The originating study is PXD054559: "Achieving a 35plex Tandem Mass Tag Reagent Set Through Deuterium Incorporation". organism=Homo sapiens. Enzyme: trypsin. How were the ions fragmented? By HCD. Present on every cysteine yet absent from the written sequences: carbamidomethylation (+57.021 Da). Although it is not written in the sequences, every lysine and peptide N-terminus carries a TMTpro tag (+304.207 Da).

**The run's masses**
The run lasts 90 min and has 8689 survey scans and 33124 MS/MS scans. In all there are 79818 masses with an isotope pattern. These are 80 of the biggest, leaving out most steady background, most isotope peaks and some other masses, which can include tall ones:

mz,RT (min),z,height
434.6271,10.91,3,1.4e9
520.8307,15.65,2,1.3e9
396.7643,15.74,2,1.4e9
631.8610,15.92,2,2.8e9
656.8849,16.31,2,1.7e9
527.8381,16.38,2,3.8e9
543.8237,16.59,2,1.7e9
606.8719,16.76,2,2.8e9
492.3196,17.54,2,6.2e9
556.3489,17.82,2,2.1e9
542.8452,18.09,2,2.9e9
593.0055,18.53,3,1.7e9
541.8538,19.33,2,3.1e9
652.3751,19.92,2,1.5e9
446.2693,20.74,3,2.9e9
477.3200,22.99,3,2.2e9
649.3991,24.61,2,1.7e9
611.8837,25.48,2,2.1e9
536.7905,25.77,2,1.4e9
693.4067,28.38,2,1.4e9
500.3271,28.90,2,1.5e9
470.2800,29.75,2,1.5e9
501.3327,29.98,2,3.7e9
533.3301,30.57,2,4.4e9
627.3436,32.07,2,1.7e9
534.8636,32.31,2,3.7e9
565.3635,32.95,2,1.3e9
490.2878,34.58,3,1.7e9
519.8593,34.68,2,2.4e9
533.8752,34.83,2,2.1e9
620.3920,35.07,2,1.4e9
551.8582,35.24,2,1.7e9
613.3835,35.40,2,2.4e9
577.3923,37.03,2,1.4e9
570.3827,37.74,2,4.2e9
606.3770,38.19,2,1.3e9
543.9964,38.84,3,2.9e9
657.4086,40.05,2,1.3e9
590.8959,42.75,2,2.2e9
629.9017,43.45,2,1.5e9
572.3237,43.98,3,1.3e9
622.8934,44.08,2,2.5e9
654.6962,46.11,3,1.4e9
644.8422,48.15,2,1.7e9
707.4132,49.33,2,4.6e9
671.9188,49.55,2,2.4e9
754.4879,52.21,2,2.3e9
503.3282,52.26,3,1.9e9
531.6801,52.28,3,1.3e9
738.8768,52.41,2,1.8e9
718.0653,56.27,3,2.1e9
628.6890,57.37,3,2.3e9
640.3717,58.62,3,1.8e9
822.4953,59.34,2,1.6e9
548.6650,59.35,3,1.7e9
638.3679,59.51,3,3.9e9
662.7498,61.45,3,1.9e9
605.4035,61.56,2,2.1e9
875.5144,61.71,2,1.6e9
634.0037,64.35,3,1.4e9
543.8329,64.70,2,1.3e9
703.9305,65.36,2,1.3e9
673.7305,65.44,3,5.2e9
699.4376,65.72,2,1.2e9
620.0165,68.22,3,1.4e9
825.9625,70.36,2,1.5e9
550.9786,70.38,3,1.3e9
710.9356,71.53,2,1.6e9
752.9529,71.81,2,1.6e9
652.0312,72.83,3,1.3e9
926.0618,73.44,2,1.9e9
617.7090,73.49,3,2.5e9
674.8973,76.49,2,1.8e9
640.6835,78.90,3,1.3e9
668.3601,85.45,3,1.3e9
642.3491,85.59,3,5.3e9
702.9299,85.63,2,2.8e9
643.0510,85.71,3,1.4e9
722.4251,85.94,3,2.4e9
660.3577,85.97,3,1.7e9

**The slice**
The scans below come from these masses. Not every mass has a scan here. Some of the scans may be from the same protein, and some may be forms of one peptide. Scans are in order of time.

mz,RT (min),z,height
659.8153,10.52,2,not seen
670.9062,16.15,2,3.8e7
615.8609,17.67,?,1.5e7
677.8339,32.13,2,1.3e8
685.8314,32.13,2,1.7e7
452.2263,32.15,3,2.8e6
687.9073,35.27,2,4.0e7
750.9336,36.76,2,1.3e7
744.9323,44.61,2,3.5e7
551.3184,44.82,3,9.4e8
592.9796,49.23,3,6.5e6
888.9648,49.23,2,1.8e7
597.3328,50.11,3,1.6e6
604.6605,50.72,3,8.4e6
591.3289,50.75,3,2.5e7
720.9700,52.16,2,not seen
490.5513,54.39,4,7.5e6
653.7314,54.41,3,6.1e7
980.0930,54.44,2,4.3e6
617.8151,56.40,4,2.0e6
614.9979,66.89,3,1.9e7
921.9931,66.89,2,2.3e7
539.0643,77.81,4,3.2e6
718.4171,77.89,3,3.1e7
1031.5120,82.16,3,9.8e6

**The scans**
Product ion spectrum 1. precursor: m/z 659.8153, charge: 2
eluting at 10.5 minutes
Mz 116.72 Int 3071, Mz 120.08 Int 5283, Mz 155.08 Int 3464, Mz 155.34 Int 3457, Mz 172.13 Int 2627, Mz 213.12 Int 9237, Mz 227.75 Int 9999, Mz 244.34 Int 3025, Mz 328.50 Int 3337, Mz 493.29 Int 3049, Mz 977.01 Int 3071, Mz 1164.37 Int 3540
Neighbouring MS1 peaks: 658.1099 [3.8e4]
Fragment ions: none
Best match: no peptide assigned

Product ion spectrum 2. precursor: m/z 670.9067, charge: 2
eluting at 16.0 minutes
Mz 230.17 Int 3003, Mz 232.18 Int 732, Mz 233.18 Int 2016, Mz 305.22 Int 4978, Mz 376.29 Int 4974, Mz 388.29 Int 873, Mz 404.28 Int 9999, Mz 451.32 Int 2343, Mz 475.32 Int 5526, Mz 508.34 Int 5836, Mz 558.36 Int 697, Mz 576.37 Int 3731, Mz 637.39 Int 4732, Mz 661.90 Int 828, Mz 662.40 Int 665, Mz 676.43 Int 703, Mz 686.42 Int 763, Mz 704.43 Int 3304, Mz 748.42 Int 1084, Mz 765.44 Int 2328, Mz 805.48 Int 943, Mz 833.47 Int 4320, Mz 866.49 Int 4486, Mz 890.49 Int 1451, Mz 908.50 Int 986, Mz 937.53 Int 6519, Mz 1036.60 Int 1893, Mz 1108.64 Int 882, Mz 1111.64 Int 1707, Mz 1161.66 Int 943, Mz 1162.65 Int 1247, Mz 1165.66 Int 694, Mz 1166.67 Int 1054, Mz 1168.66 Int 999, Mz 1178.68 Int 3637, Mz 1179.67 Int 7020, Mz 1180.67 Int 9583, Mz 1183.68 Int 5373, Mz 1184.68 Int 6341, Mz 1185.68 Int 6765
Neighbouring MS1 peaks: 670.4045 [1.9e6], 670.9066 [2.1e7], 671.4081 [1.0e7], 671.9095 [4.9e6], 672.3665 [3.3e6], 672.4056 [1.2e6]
Fragment ions:
  451.32 y1 +K
  508.34 y2 +G
  637.39 y3 +E
  765.44 y4 +Q
  866.49 y5 +T
  937.53 y6 +A
  404.28 b1 +V
  475.32 b2 +A
  576.37 b3 +T
  704.43 b4 +Q
  833.47 b5 +E
  890.49 b6 +G
  748.42 y4-NH3
  558.36 b3-H2O
  686.42 b4-H2O
  376.29 a1
  676.43 a4
  805.48 a5
  661.90 prec-H2O²⁺
  662.40 prec-NH3²⁺
  305.22 whole tag
Best match: VATQEGK [0.99]

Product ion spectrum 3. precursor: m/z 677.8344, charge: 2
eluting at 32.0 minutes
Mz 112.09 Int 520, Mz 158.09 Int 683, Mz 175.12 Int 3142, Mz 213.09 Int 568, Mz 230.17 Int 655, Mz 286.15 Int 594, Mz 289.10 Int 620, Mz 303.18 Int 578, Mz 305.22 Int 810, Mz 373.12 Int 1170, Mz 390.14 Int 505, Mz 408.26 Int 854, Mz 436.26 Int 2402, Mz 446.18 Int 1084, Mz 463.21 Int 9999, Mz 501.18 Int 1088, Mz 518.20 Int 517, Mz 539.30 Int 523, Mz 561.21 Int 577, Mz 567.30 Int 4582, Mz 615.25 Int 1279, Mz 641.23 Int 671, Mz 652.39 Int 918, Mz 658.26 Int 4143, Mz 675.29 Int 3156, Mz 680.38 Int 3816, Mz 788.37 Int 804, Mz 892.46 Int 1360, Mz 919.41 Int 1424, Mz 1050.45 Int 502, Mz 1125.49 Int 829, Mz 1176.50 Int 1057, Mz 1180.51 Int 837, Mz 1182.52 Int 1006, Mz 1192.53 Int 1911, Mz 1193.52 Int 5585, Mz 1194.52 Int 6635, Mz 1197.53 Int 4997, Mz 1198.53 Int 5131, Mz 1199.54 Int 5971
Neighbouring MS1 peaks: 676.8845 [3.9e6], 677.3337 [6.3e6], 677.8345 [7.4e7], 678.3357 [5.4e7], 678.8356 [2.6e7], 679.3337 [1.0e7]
Fragment ions:
  175.12 y1 +R
  303.18 y2 +Q
  463.21 y3 +C
  675.29 y5 +PD
  788.37 y6 +I
  919.41 y7 +M
  436.26 b1 +M
  567.30 b2 +M
  680.38 b3 +I
  892.46 b5 +PD
  158.09 y1-NH3
  286.15 y2-NH3
  446.18 y3-NH3
  561.21 y4-NH3
  658.26 y5-NH3
  408.26 a1
  539.30 a2
  652.39 a3
  213.09 int PD
  289.10 int CQ
  373.12 int PDC
  501.18 int PDCQ
  112.09 imm R-NH3
  305.22 whole tag
Best match: MMIPDCQR [0.99]

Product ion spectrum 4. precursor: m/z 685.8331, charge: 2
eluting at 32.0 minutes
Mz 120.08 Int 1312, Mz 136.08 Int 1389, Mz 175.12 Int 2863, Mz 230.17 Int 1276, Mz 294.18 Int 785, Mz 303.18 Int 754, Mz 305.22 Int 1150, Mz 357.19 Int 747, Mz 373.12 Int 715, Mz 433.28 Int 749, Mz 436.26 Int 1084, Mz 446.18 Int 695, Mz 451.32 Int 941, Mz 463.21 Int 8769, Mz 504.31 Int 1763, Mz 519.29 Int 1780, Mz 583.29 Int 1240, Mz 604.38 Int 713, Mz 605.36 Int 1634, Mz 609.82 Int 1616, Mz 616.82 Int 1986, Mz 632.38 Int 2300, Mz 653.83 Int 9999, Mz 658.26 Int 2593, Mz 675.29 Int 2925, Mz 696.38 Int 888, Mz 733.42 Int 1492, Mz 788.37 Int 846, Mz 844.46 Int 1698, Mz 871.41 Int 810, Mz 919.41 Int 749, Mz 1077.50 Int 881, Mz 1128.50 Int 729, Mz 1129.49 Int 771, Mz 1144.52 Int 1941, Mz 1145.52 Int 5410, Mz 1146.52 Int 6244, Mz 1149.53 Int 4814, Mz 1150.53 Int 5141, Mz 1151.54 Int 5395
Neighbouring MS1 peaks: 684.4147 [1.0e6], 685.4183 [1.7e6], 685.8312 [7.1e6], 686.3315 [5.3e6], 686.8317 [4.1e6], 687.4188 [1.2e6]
Compared with scan 3, the neutral mass is about 16.00 Da heavier. The peaks in common include scan 3's b1, y1, y2, y3, y5 and y6. Moved by the same mass: scan 3's b2 to 583.29, b3 to 696.38.
Fragment ions:
  175.12 y1 +R
  303.18 y2 +Q
  463.21 y3 +C
  675.29 y5 +PD
  788.37 y6 +I
  436.26 b1 +M
  583.29 b2 +M(+15.99)
  696.38 b3 +I
  446.18 y3-NH3
  658.26 y5-NH3
  871.41 y7-CH4SO
  519.29 b2-CH4SO
  632.38 b3-CH4SO
  844.46 b5-CH4SO
  653.83 prec-CH4SO²⁺
  373.12 int PDC
  305.22 whole tag
Best match: MM(+15.99)IPDCQR [0.60]; else M(+15.99)MIPDCQR [0.40]

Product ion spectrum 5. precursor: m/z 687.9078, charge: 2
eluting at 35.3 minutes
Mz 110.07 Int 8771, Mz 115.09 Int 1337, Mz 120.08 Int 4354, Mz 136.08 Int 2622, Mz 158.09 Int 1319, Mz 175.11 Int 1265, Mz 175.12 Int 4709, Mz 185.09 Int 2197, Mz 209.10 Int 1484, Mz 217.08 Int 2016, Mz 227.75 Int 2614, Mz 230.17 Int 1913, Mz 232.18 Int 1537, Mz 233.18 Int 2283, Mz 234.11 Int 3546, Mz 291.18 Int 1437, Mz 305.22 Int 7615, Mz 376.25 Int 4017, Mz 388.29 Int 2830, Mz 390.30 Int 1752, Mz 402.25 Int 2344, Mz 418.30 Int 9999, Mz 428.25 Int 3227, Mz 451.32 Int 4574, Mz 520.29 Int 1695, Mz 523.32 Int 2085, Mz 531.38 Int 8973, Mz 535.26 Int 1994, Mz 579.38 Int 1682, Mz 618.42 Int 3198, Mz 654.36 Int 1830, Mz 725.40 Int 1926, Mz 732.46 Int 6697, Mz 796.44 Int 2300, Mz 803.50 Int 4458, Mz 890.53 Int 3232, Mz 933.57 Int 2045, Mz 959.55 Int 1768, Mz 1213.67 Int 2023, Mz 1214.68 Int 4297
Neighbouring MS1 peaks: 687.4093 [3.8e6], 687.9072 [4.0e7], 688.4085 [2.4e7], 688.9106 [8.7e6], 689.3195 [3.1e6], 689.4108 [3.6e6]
Fragment ions:
  451.32 y1 +K
  579.38 y2 +Q
  376.25 b1 +A
  523.32 b2 +F
  654.36 b3 +M
  725.40 b4 +A
  796.44 b5 +A
  120.08 imm F
  305.22 whole tag
Best match: AFMAAQK [0.99]

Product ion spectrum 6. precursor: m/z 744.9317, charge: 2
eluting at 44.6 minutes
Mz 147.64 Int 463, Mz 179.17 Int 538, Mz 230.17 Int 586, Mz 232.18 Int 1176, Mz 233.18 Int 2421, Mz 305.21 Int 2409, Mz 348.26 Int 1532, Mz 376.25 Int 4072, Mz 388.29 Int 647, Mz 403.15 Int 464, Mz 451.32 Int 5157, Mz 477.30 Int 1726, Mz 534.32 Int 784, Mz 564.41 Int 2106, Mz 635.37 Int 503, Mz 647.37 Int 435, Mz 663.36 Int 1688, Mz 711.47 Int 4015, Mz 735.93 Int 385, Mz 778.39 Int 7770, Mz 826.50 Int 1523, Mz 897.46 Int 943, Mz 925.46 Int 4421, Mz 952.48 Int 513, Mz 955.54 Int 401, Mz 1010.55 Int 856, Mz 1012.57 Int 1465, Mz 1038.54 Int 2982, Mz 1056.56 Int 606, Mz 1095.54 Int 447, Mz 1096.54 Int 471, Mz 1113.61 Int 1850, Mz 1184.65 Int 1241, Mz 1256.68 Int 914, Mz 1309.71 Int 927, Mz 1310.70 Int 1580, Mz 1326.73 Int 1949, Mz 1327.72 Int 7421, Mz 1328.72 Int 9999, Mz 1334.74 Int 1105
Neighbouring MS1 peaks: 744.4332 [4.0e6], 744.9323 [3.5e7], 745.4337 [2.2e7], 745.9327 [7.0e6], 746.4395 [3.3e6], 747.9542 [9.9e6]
Fragment ions:
  451.32 y1 +K
  564.41 y2 +L
  711.47 y3 +F
  826.50 y4 +D
  955.54 y5 +E
  1012.57 y6 +G
  1113.61 y7 +T
  376.25 b1 +A
  477.30 b2 +T
  534.32 b3 +G
  663.36 b4 +E
  778.39 b5 +D
  925.46 b6 +F
  1038.54 b7 +L
  348.26 a1
  635.37 a4
  897.46 a6
  1010.55 a7
  735.93 prec-H2O²⁺
  403.15 int TGED
  305.21 whole tag
Best match: ATGEDFLK [0.99]

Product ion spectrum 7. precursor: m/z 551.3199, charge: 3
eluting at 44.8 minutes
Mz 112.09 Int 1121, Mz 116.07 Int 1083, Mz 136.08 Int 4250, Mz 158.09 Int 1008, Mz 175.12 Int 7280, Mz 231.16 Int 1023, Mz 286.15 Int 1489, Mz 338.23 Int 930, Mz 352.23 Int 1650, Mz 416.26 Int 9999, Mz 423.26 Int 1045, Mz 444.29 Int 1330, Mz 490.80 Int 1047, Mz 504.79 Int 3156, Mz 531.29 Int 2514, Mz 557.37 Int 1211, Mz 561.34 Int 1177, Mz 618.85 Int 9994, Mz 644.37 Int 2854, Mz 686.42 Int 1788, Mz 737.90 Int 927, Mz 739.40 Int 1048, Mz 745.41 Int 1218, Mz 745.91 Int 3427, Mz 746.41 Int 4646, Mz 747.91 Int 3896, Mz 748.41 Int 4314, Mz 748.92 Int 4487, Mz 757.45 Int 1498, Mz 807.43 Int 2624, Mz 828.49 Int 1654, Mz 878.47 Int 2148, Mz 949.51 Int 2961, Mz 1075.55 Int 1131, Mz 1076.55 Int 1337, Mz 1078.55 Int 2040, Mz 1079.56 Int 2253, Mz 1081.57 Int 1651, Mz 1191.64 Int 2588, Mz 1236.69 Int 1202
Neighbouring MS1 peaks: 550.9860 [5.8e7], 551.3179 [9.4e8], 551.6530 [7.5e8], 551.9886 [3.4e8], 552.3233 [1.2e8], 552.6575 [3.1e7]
Fragment ions:
  175.12 y1 +R
  416.26 y3 +LQ
  531.29 y4 +D
  644.37 y5 +L
  807.43 y6 +Y
  878.47 y7 +A
  949.51 y8 +A
  1078.55 y9 +E
  1191.64 y10 +L
  231.16 b1²⁺ +R
  352.23 b3²⁺ +LE
  423.26 b5²⁺ +AA
  504.79 b6²⁺ +Y
  561.34 b7²⁺ +L
  1236.69 b8 +D
  618.85 b8²⁺
  158.09 y1-NH3
  286.15 y2-NH3
  557.37 b2-NH3
  686.42 b3-NH3
  757.45 b4-NH3
  828.49 b5-NH3
  112.09 imm R-NH3
  136.08 imm Y
  1079.56 y9 isotope
Best match: RLEAAYLDLQR [0.99]

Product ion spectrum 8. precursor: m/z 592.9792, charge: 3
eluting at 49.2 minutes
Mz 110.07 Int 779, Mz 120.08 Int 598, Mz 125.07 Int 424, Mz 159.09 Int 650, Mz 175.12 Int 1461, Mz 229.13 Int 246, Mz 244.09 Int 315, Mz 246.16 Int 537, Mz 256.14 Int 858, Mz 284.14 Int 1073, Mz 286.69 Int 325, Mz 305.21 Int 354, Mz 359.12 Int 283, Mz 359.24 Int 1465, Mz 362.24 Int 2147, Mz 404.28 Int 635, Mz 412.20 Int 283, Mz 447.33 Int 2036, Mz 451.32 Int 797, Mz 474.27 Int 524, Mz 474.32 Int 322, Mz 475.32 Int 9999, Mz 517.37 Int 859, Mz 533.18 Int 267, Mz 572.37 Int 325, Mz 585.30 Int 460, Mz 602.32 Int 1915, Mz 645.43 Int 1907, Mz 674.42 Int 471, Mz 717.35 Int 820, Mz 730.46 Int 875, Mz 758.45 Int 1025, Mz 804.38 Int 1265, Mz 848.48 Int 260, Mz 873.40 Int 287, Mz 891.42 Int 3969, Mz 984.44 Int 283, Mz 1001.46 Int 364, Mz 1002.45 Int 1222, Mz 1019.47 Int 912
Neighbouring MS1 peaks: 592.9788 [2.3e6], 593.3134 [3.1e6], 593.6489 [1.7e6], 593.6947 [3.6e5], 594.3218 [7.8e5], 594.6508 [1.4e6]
Fragment ions:
  175.12 y1 +R
  246.16 y2 +A
  359.24 y3 +I
  474.27 y4 +D
  602.32 y5 +Q
  717.35 y6 +D
  804.38 y7 +S
  891.42 y8 +S
  1019.47 y9 +Q
  362.24 b1 +G
  475.32 b2 +L
  572.37 b3 +P
  758.45 b4 +W
  229.13 y2-NH3
  585.30 y5-NH3
  873.40 y8-H2O
  1001.46 y9-H2O
  1002.45 y9-NH3
  447.33 a2
  730.46 a4
  244.09 int DQ
  256.14 int PW-CO
  284.14 int PW
  359.12 int DQD
  412.20 int PWQ
  159.09 imm W
  305.21 whole tag
Best match: GLPWQSSDQDIAR [0.99]

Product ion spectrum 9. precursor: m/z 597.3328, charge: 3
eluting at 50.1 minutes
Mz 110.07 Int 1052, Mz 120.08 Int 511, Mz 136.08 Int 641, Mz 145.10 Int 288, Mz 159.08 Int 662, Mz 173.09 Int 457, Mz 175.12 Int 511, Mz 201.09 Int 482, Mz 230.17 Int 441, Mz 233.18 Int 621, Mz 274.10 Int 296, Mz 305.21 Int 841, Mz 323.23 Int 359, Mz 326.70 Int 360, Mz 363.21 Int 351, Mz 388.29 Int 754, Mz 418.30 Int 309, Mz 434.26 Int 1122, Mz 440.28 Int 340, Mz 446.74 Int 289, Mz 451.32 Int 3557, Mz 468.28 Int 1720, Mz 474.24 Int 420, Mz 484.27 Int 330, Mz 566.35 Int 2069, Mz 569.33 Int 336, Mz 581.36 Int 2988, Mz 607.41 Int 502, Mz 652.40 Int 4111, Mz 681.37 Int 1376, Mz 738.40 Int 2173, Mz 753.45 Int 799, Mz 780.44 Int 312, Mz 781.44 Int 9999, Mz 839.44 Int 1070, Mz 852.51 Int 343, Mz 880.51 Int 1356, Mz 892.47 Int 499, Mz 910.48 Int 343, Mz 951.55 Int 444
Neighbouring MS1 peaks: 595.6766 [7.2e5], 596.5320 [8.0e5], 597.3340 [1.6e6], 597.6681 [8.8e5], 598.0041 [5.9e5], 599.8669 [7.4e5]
Fragment ions:
  451.32 y1 +K
  566.35 y2 +D
  681.37 y3 +D
  738.40 y4 +G
  839.44 y5 +T
  910.48 y6 +A
  468.28 b1 +Y
  581.36 b2 +L
  652.40 b3 +A
  781.44 b4 +E
  880.51 b5 +V
  951.55 b6 +A
  892.47 y6-H2O
  446.74 y6-H2O²⁺
  440.28 a1
  753.45 a4
  852.51 a5
  145.10 int AT-CO
  159.08 int TG
  173.09 int AT
  201.09 int AE
  274.10 int TGD
  136.08 imm Y
  305.21 whole tag
Best match: YLAEVATGDDK [0.99]

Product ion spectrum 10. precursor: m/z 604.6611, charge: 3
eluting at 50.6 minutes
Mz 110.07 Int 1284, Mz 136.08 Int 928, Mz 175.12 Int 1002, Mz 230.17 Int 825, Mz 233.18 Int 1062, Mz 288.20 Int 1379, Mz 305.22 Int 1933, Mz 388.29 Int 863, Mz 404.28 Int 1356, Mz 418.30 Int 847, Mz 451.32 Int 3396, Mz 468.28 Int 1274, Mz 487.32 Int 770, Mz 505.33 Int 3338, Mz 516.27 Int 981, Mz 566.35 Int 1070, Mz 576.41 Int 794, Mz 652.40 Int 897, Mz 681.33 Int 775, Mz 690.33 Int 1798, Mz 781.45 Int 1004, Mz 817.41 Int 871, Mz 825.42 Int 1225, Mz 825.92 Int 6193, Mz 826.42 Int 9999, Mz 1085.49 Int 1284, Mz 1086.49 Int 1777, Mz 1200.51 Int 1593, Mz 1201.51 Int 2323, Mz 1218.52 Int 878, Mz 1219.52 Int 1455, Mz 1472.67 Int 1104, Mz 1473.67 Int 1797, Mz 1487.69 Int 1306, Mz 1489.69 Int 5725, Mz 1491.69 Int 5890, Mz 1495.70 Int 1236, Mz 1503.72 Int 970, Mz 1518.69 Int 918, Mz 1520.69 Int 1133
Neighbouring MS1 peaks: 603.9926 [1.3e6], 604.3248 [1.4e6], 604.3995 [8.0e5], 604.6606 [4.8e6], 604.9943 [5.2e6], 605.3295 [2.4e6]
Fragment ions:
  451.32 y1 +K
  566.35 y2 +D
  516.27 y7²⁺
  468.28 b1 +Y
  652.40 b3 +LA
  781.45 b4 +E
  136.08 imm Y
  305.22 whole tag
Best match: YLAEVATGDDK with a sodium ion in place of a proton (+21.982 Da); the site is not settled [0.40]; else another sequence or form [0.60]

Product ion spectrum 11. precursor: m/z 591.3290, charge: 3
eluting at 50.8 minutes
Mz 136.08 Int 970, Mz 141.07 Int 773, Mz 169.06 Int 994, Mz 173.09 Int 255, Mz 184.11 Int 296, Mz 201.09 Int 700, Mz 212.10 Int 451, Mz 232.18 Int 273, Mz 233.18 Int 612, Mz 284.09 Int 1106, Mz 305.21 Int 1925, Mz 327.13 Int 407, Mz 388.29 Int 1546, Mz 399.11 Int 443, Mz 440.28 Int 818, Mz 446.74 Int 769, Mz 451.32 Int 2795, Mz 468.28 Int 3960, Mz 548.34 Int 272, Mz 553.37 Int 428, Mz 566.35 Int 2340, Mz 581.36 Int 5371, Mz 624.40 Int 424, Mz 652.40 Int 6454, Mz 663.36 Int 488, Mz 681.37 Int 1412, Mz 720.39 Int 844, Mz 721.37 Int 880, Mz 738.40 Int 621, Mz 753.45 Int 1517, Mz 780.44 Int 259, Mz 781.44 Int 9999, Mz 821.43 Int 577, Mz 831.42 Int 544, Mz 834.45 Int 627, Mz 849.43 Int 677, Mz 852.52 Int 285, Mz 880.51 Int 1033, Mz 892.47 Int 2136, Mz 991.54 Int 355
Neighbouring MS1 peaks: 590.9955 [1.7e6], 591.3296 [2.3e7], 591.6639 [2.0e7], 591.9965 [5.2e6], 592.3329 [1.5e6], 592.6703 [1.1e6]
Relative to scan 9, the neutral mass is about 18.01 Da lighter. Recurring here: scan 9's b2, b3, b4, b5, y1, y2, y3 and y4. Shifted by that mass: that scan's y5 to 821.43, y6 to 892.47.
Fragment ions:
  451.32 y1 +K
  566.35 y2 +D
  681.37 y3 +D
  738.40 y4 +G
  821.43 y5 +T(-18.01)
  892.47 y6 +A
  446.74 y6²⁺
  991.54 y7 +V
  468.28 b1 +Y
  581.36 b2 +L
  652.40 b3 +A
  781.44 b4 +E
  880.51 b5 +V
  548.34 y2-H2O
  663.36 y3-H2O
  720.39 y4-H2O
  721.37 y4-NH3
  440.28 a1
  553.37 a2
  624.40 a3
  753.45 a4
  852.52 a5
  141.07 int T(-18.01)G
  173.09 int AE-CO
  201.09 int AE
  212.10 int AT(-18.01)G
  327.13 int AT(-18.01)GD
  136.08 imm Y
  305.21 whole tag
Best match: YLAEVAT(-18.01)GDDK [0.90]

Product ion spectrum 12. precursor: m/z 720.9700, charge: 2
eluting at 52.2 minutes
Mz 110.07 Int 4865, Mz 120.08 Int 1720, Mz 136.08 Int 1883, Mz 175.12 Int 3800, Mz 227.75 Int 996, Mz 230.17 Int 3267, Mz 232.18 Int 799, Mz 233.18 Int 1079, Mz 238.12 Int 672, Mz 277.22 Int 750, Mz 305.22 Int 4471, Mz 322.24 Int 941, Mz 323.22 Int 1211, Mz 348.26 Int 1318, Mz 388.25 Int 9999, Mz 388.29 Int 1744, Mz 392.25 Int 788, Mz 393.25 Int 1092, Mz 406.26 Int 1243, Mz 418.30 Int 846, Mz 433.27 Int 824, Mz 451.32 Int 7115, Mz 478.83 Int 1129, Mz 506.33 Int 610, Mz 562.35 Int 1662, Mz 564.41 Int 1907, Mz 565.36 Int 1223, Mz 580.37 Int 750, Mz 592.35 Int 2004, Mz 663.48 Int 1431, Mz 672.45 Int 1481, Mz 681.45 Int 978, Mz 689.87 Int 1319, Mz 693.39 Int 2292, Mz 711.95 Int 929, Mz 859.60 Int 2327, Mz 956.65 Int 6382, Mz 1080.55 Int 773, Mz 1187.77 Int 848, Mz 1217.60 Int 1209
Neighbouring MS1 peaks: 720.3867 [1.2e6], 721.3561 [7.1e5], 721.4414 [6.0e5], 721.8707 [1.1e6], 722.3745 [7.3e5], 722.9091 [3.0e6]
Fragment ions: none
Best match: no peptide assigned

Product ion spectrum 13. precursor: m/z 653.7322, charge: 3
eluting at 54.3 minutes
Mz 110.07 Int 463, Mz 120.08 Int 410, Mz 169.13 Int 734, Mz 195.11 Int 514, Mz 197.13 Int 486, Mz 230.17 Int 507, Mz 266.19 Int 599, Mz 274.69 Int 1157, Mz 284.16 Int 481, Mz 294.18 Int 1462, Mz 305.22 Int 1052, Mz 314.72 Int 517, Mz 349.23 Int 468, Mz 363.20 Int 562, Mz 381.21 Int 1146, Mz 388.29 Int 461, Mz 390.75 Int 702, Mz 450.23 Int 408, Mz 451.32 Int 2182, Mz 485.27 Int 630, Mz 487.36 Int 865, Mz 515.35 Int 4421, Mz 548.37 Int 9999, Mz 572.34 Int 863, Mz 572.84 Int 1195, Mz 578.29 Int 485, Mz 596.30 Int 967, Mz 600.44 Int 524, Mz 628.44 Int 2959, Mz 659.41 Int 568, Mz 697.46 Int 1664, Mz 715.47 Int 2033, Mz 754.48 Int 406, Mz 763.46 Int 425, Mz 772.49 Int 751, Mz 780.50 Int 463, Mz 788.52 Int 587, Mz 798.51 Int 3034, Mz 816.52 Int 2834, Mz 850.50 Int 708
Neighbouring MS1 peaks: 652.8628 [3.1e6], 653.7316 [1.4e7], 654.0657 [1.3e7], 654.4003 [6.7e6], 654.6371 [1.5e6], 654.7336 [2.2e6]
Fragment ions:
  451.32 y1 +K
  548.37 y2 +P
  274.69 y2²⁺
  763.46 y4 +SQ
  850.50 y5 +S
  572.34 y8²⁺ +PPV
  515.35 b2 +PL
  628.44 b3 +I
  715.47 b4 +S
  816.52 b5 +T
  659.41 y3-NH3
  697.46 b4-H2O
  798.51 b5-H2O
  487.36 a2
  600.44 a3
  788.52 a5
  169.13 int PV-CO
  195.11 int PP
  197.13 int PV
  284.16 int PVS
  294.18 int PPV
  381.21 int PPVS
  596.30 int PPVSSQ
  305.22 whole tag
  572.84 y8²⁺ isotope
Best match: PLISTPPVSSQPK [0.99]

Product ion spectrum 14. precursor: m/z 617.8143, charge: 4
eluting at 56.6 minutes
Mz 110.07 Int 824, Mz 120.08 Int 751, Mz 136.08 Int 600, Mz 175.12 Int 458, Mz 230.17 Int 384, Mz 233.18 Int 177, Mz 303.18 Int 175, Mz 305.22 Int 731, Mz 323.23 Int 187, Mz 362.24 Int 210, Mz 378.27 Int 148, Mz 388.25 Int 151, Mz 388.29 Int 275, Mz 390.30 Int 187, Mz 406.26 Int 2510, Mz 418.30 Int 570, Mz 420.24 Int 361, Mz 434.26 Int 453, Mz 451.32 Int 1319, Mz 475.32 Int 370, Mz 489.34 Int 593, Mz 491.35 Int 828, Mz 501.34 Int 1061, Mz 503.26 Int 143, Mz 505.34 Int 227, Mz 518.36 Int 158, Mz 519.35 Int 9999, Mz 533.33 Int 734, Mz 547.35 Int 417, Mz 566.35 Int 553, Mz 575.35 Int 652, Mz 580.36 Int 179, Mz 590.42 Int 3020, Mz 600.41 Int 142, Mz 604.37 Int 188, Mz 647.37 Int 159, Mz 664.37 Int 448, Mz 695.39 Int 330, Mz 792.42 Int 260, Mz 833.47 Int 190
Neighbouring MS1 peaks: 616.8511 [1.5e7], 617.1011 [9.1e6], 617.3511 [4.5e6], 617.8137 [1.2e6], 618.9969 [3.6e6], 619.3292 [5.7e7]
Fragment ions:
  451.32 y1 +K
  566.35 y2 +D
  695.39 y3 +E
  434.26 b1 +E
  533.33 b2 +V
  664.37 b3 +M
  792.42 b4 +Q
  406.26 a1
  505.34 a2
  120.08 imm F
  305.22 whole tag
Best match: EVMQATATSGFASGMEDK [0.90]

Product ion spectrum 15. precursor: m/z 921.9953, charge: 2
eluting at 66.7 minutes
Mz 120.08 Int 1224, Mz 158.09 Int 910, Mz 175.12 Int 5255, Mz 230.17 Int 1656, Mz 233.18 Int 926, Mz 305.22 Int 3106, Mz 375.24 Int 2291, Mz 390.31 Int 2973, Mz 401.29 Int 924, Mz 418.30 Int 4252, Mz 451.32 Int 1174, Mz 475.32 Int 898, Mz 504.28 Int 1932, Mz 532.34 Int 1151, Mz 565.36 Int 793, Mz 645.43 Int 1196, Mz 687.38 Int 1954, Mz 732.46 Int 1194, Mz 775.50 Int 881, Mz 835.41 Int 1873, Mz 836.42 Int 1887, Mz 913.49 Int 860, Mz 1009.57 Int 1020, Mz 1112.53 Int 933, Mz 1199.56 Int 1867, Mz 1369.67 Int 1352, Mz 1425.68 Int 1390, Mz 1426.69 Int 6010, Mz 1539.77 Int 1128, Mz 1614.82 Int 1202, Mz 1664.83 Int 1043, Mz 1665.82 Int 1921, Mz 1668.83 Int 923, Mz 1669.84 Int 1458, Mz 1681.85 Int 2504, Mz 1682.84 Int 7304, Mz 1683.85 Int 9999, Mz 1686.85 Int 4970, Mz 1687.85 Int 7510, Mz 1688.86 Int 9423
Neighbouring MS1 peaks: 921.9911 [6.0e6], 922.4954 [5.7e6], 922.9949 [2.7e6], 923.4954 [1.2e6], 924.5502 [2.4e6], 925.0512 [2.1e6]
Fragment ions:
  175.12 y1 +R
  375.24 y3 +SL
  504.28 y4 +E
  835.41 y7 +TTE
  1425.68 y13
  418.30 b1 +I
  475.32 b2 +G
  532.34 b3 +G
  645.43 b4 +L
  732.46 b5 +S
  158.09 y1-NH3
  390.31 a1
  913.49 prec-NH3²⁺
  120.08 imm F
  305.22 whole tag
  836.42 y7 isotope
Best match: IGGLSFETTEESLR [0.99]

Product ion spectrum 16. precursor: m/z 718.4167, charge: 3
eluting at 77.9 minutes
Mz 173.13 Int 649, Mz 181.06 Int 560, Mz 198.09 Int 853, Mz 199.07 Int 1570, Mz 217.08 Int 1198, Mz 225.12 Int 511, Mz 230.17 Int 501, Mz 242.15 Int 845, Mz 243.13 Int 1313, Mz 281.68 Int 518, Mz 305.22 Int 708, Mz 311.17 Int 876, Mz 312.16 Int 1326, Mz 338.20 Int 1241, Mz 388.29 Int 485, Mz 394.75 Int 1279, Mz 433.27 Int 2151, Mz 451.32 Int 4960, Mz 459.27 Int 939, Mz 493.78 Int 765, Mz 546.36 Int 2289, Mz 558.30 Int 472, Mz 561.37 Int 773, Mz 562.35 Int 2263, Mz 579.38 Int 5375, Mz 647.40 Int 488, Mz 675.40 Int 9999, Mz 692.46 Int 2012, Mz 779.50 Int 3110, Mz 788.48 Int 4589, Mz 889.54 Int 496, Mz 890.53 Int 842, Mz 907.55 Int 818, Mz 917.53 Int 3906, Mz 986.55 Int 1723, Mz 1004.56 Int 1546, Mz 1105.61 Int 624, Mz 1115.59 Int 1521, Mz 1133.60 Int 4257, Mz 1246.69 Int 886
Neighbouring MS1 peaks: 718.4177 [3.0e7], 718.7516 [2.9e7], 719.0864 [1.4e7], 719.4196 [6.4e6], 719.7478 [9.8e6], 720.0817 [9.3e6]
Fragment ions:
  451.32 y1 +K
  579.38 y2 +Q
  692.46 y3 +L
  779.50 y4 +S
  907.55 y5 +Q
  433.27 b1 +Q
  546.36 b2 +L
  675.40 b3 +E
  788.48 b4 +L
  917.53 b5 +E
  1004.56 b6 +S
  1133.60 b7 +E
  1246.69 b8 +L
  561.37 y2-H2O
  562.35 y2-NH3
  281.68 y2-NH3²⁺
  889.54 y5-H2O
  890.53 y5-NH3
  986.55 b6-H2O
  1115.59 b7-H2O
  647.40 a3
  1105.61 a7
  199.07 int ES-H2O
  217.08 int ES
  225.12 int LE-H2O
  242.15 int LQ
  243.13 int LE
  305.22 whole tag
Best match: QLELESELQSLQK [0.99]

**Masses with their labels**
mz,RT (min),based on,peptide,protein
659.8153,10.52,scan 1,unknown,-
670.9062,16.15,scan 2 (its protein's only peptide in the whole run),VATQEGK,GGCT (rests on one peptide)
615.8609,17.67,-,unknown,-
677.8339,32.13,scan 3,MMIPDCQR,TBCA
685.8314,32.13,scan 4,MM(+15.99)IPDCQR (site uncertain),TBCA
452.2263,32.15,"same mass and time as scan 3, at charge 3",MMIPDCQR,TBCA
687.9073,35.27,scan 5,AFMAAQK,ESRP1
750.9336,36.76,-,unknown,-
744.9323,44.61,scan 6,ATGEDFLK,ESRP1
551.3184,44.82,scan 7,RLEAAYLDLQR,TBCA
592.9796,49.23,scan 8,GLPWQSSDQDIAR,ESRP1
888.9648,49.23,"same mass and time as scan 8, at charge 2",GLPWQSSDQDIAR,ESRP1
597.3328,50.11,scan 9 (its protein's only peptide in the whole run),YLAEVATGDDK,SFN (rests on one peptide)
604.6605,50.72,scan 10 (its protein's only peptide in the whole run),"YLAEVATGDDK plus a sodium ion in place of a proton (+21.982 Da), site not determined (only a guess)","SFN, if the peptide is right (rests on one peptide)"
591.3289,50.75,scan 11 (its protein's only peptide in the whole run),YLAEVAT(-18.01)GDDK,SFN (rests on one peptide)
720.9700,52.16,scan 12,unknown,-
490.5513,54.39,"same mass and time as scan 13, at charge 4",PLISTPPVSSQPK,WAC
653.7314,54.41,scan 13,PLISTPPVSSQPK,WAC
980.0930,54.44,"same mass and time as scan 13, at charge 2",PLISTPPVSSQPK,WAC
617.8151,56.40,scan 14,EVMQATATSGFASGMEDK,WAC
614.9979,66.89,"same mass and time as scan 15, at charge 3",IGGLSFETTEESLR,HNRNPA2B1
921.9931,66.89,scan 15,IGGLSFETTEESLR,HNRNPA2B1
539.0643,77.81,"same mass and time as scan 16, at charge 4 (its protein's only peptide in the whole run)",QLELESELQSLQK,KIF15 (rests on one peptide)
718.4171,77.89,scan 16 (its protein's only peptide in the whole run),QLELESELQSLQK,KIF15 (rests on one peptide)
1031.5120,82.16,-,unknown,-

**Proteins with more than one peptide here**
- Scans 3, 4 and 7: 2 peptides of Tubulin-specific chaperone A (TBCA, O75347). These scans cover residues 62-80 of its 108 residues.
- Scans 5, 6 and 8: 3 peptides of Epithelial splicing regulatory protein 1 (ESRP1, Q6NXG1). These scans cover residues 231-243, 300-307 and 501-507 of its 681 residues.
- Scans 13 and 14: 2 peptides of WW domain-containing adapter protein with coiled-coil (WAC, Q9BTA9). These scans cover residues 190-207 and 467-479 of its 647 residues.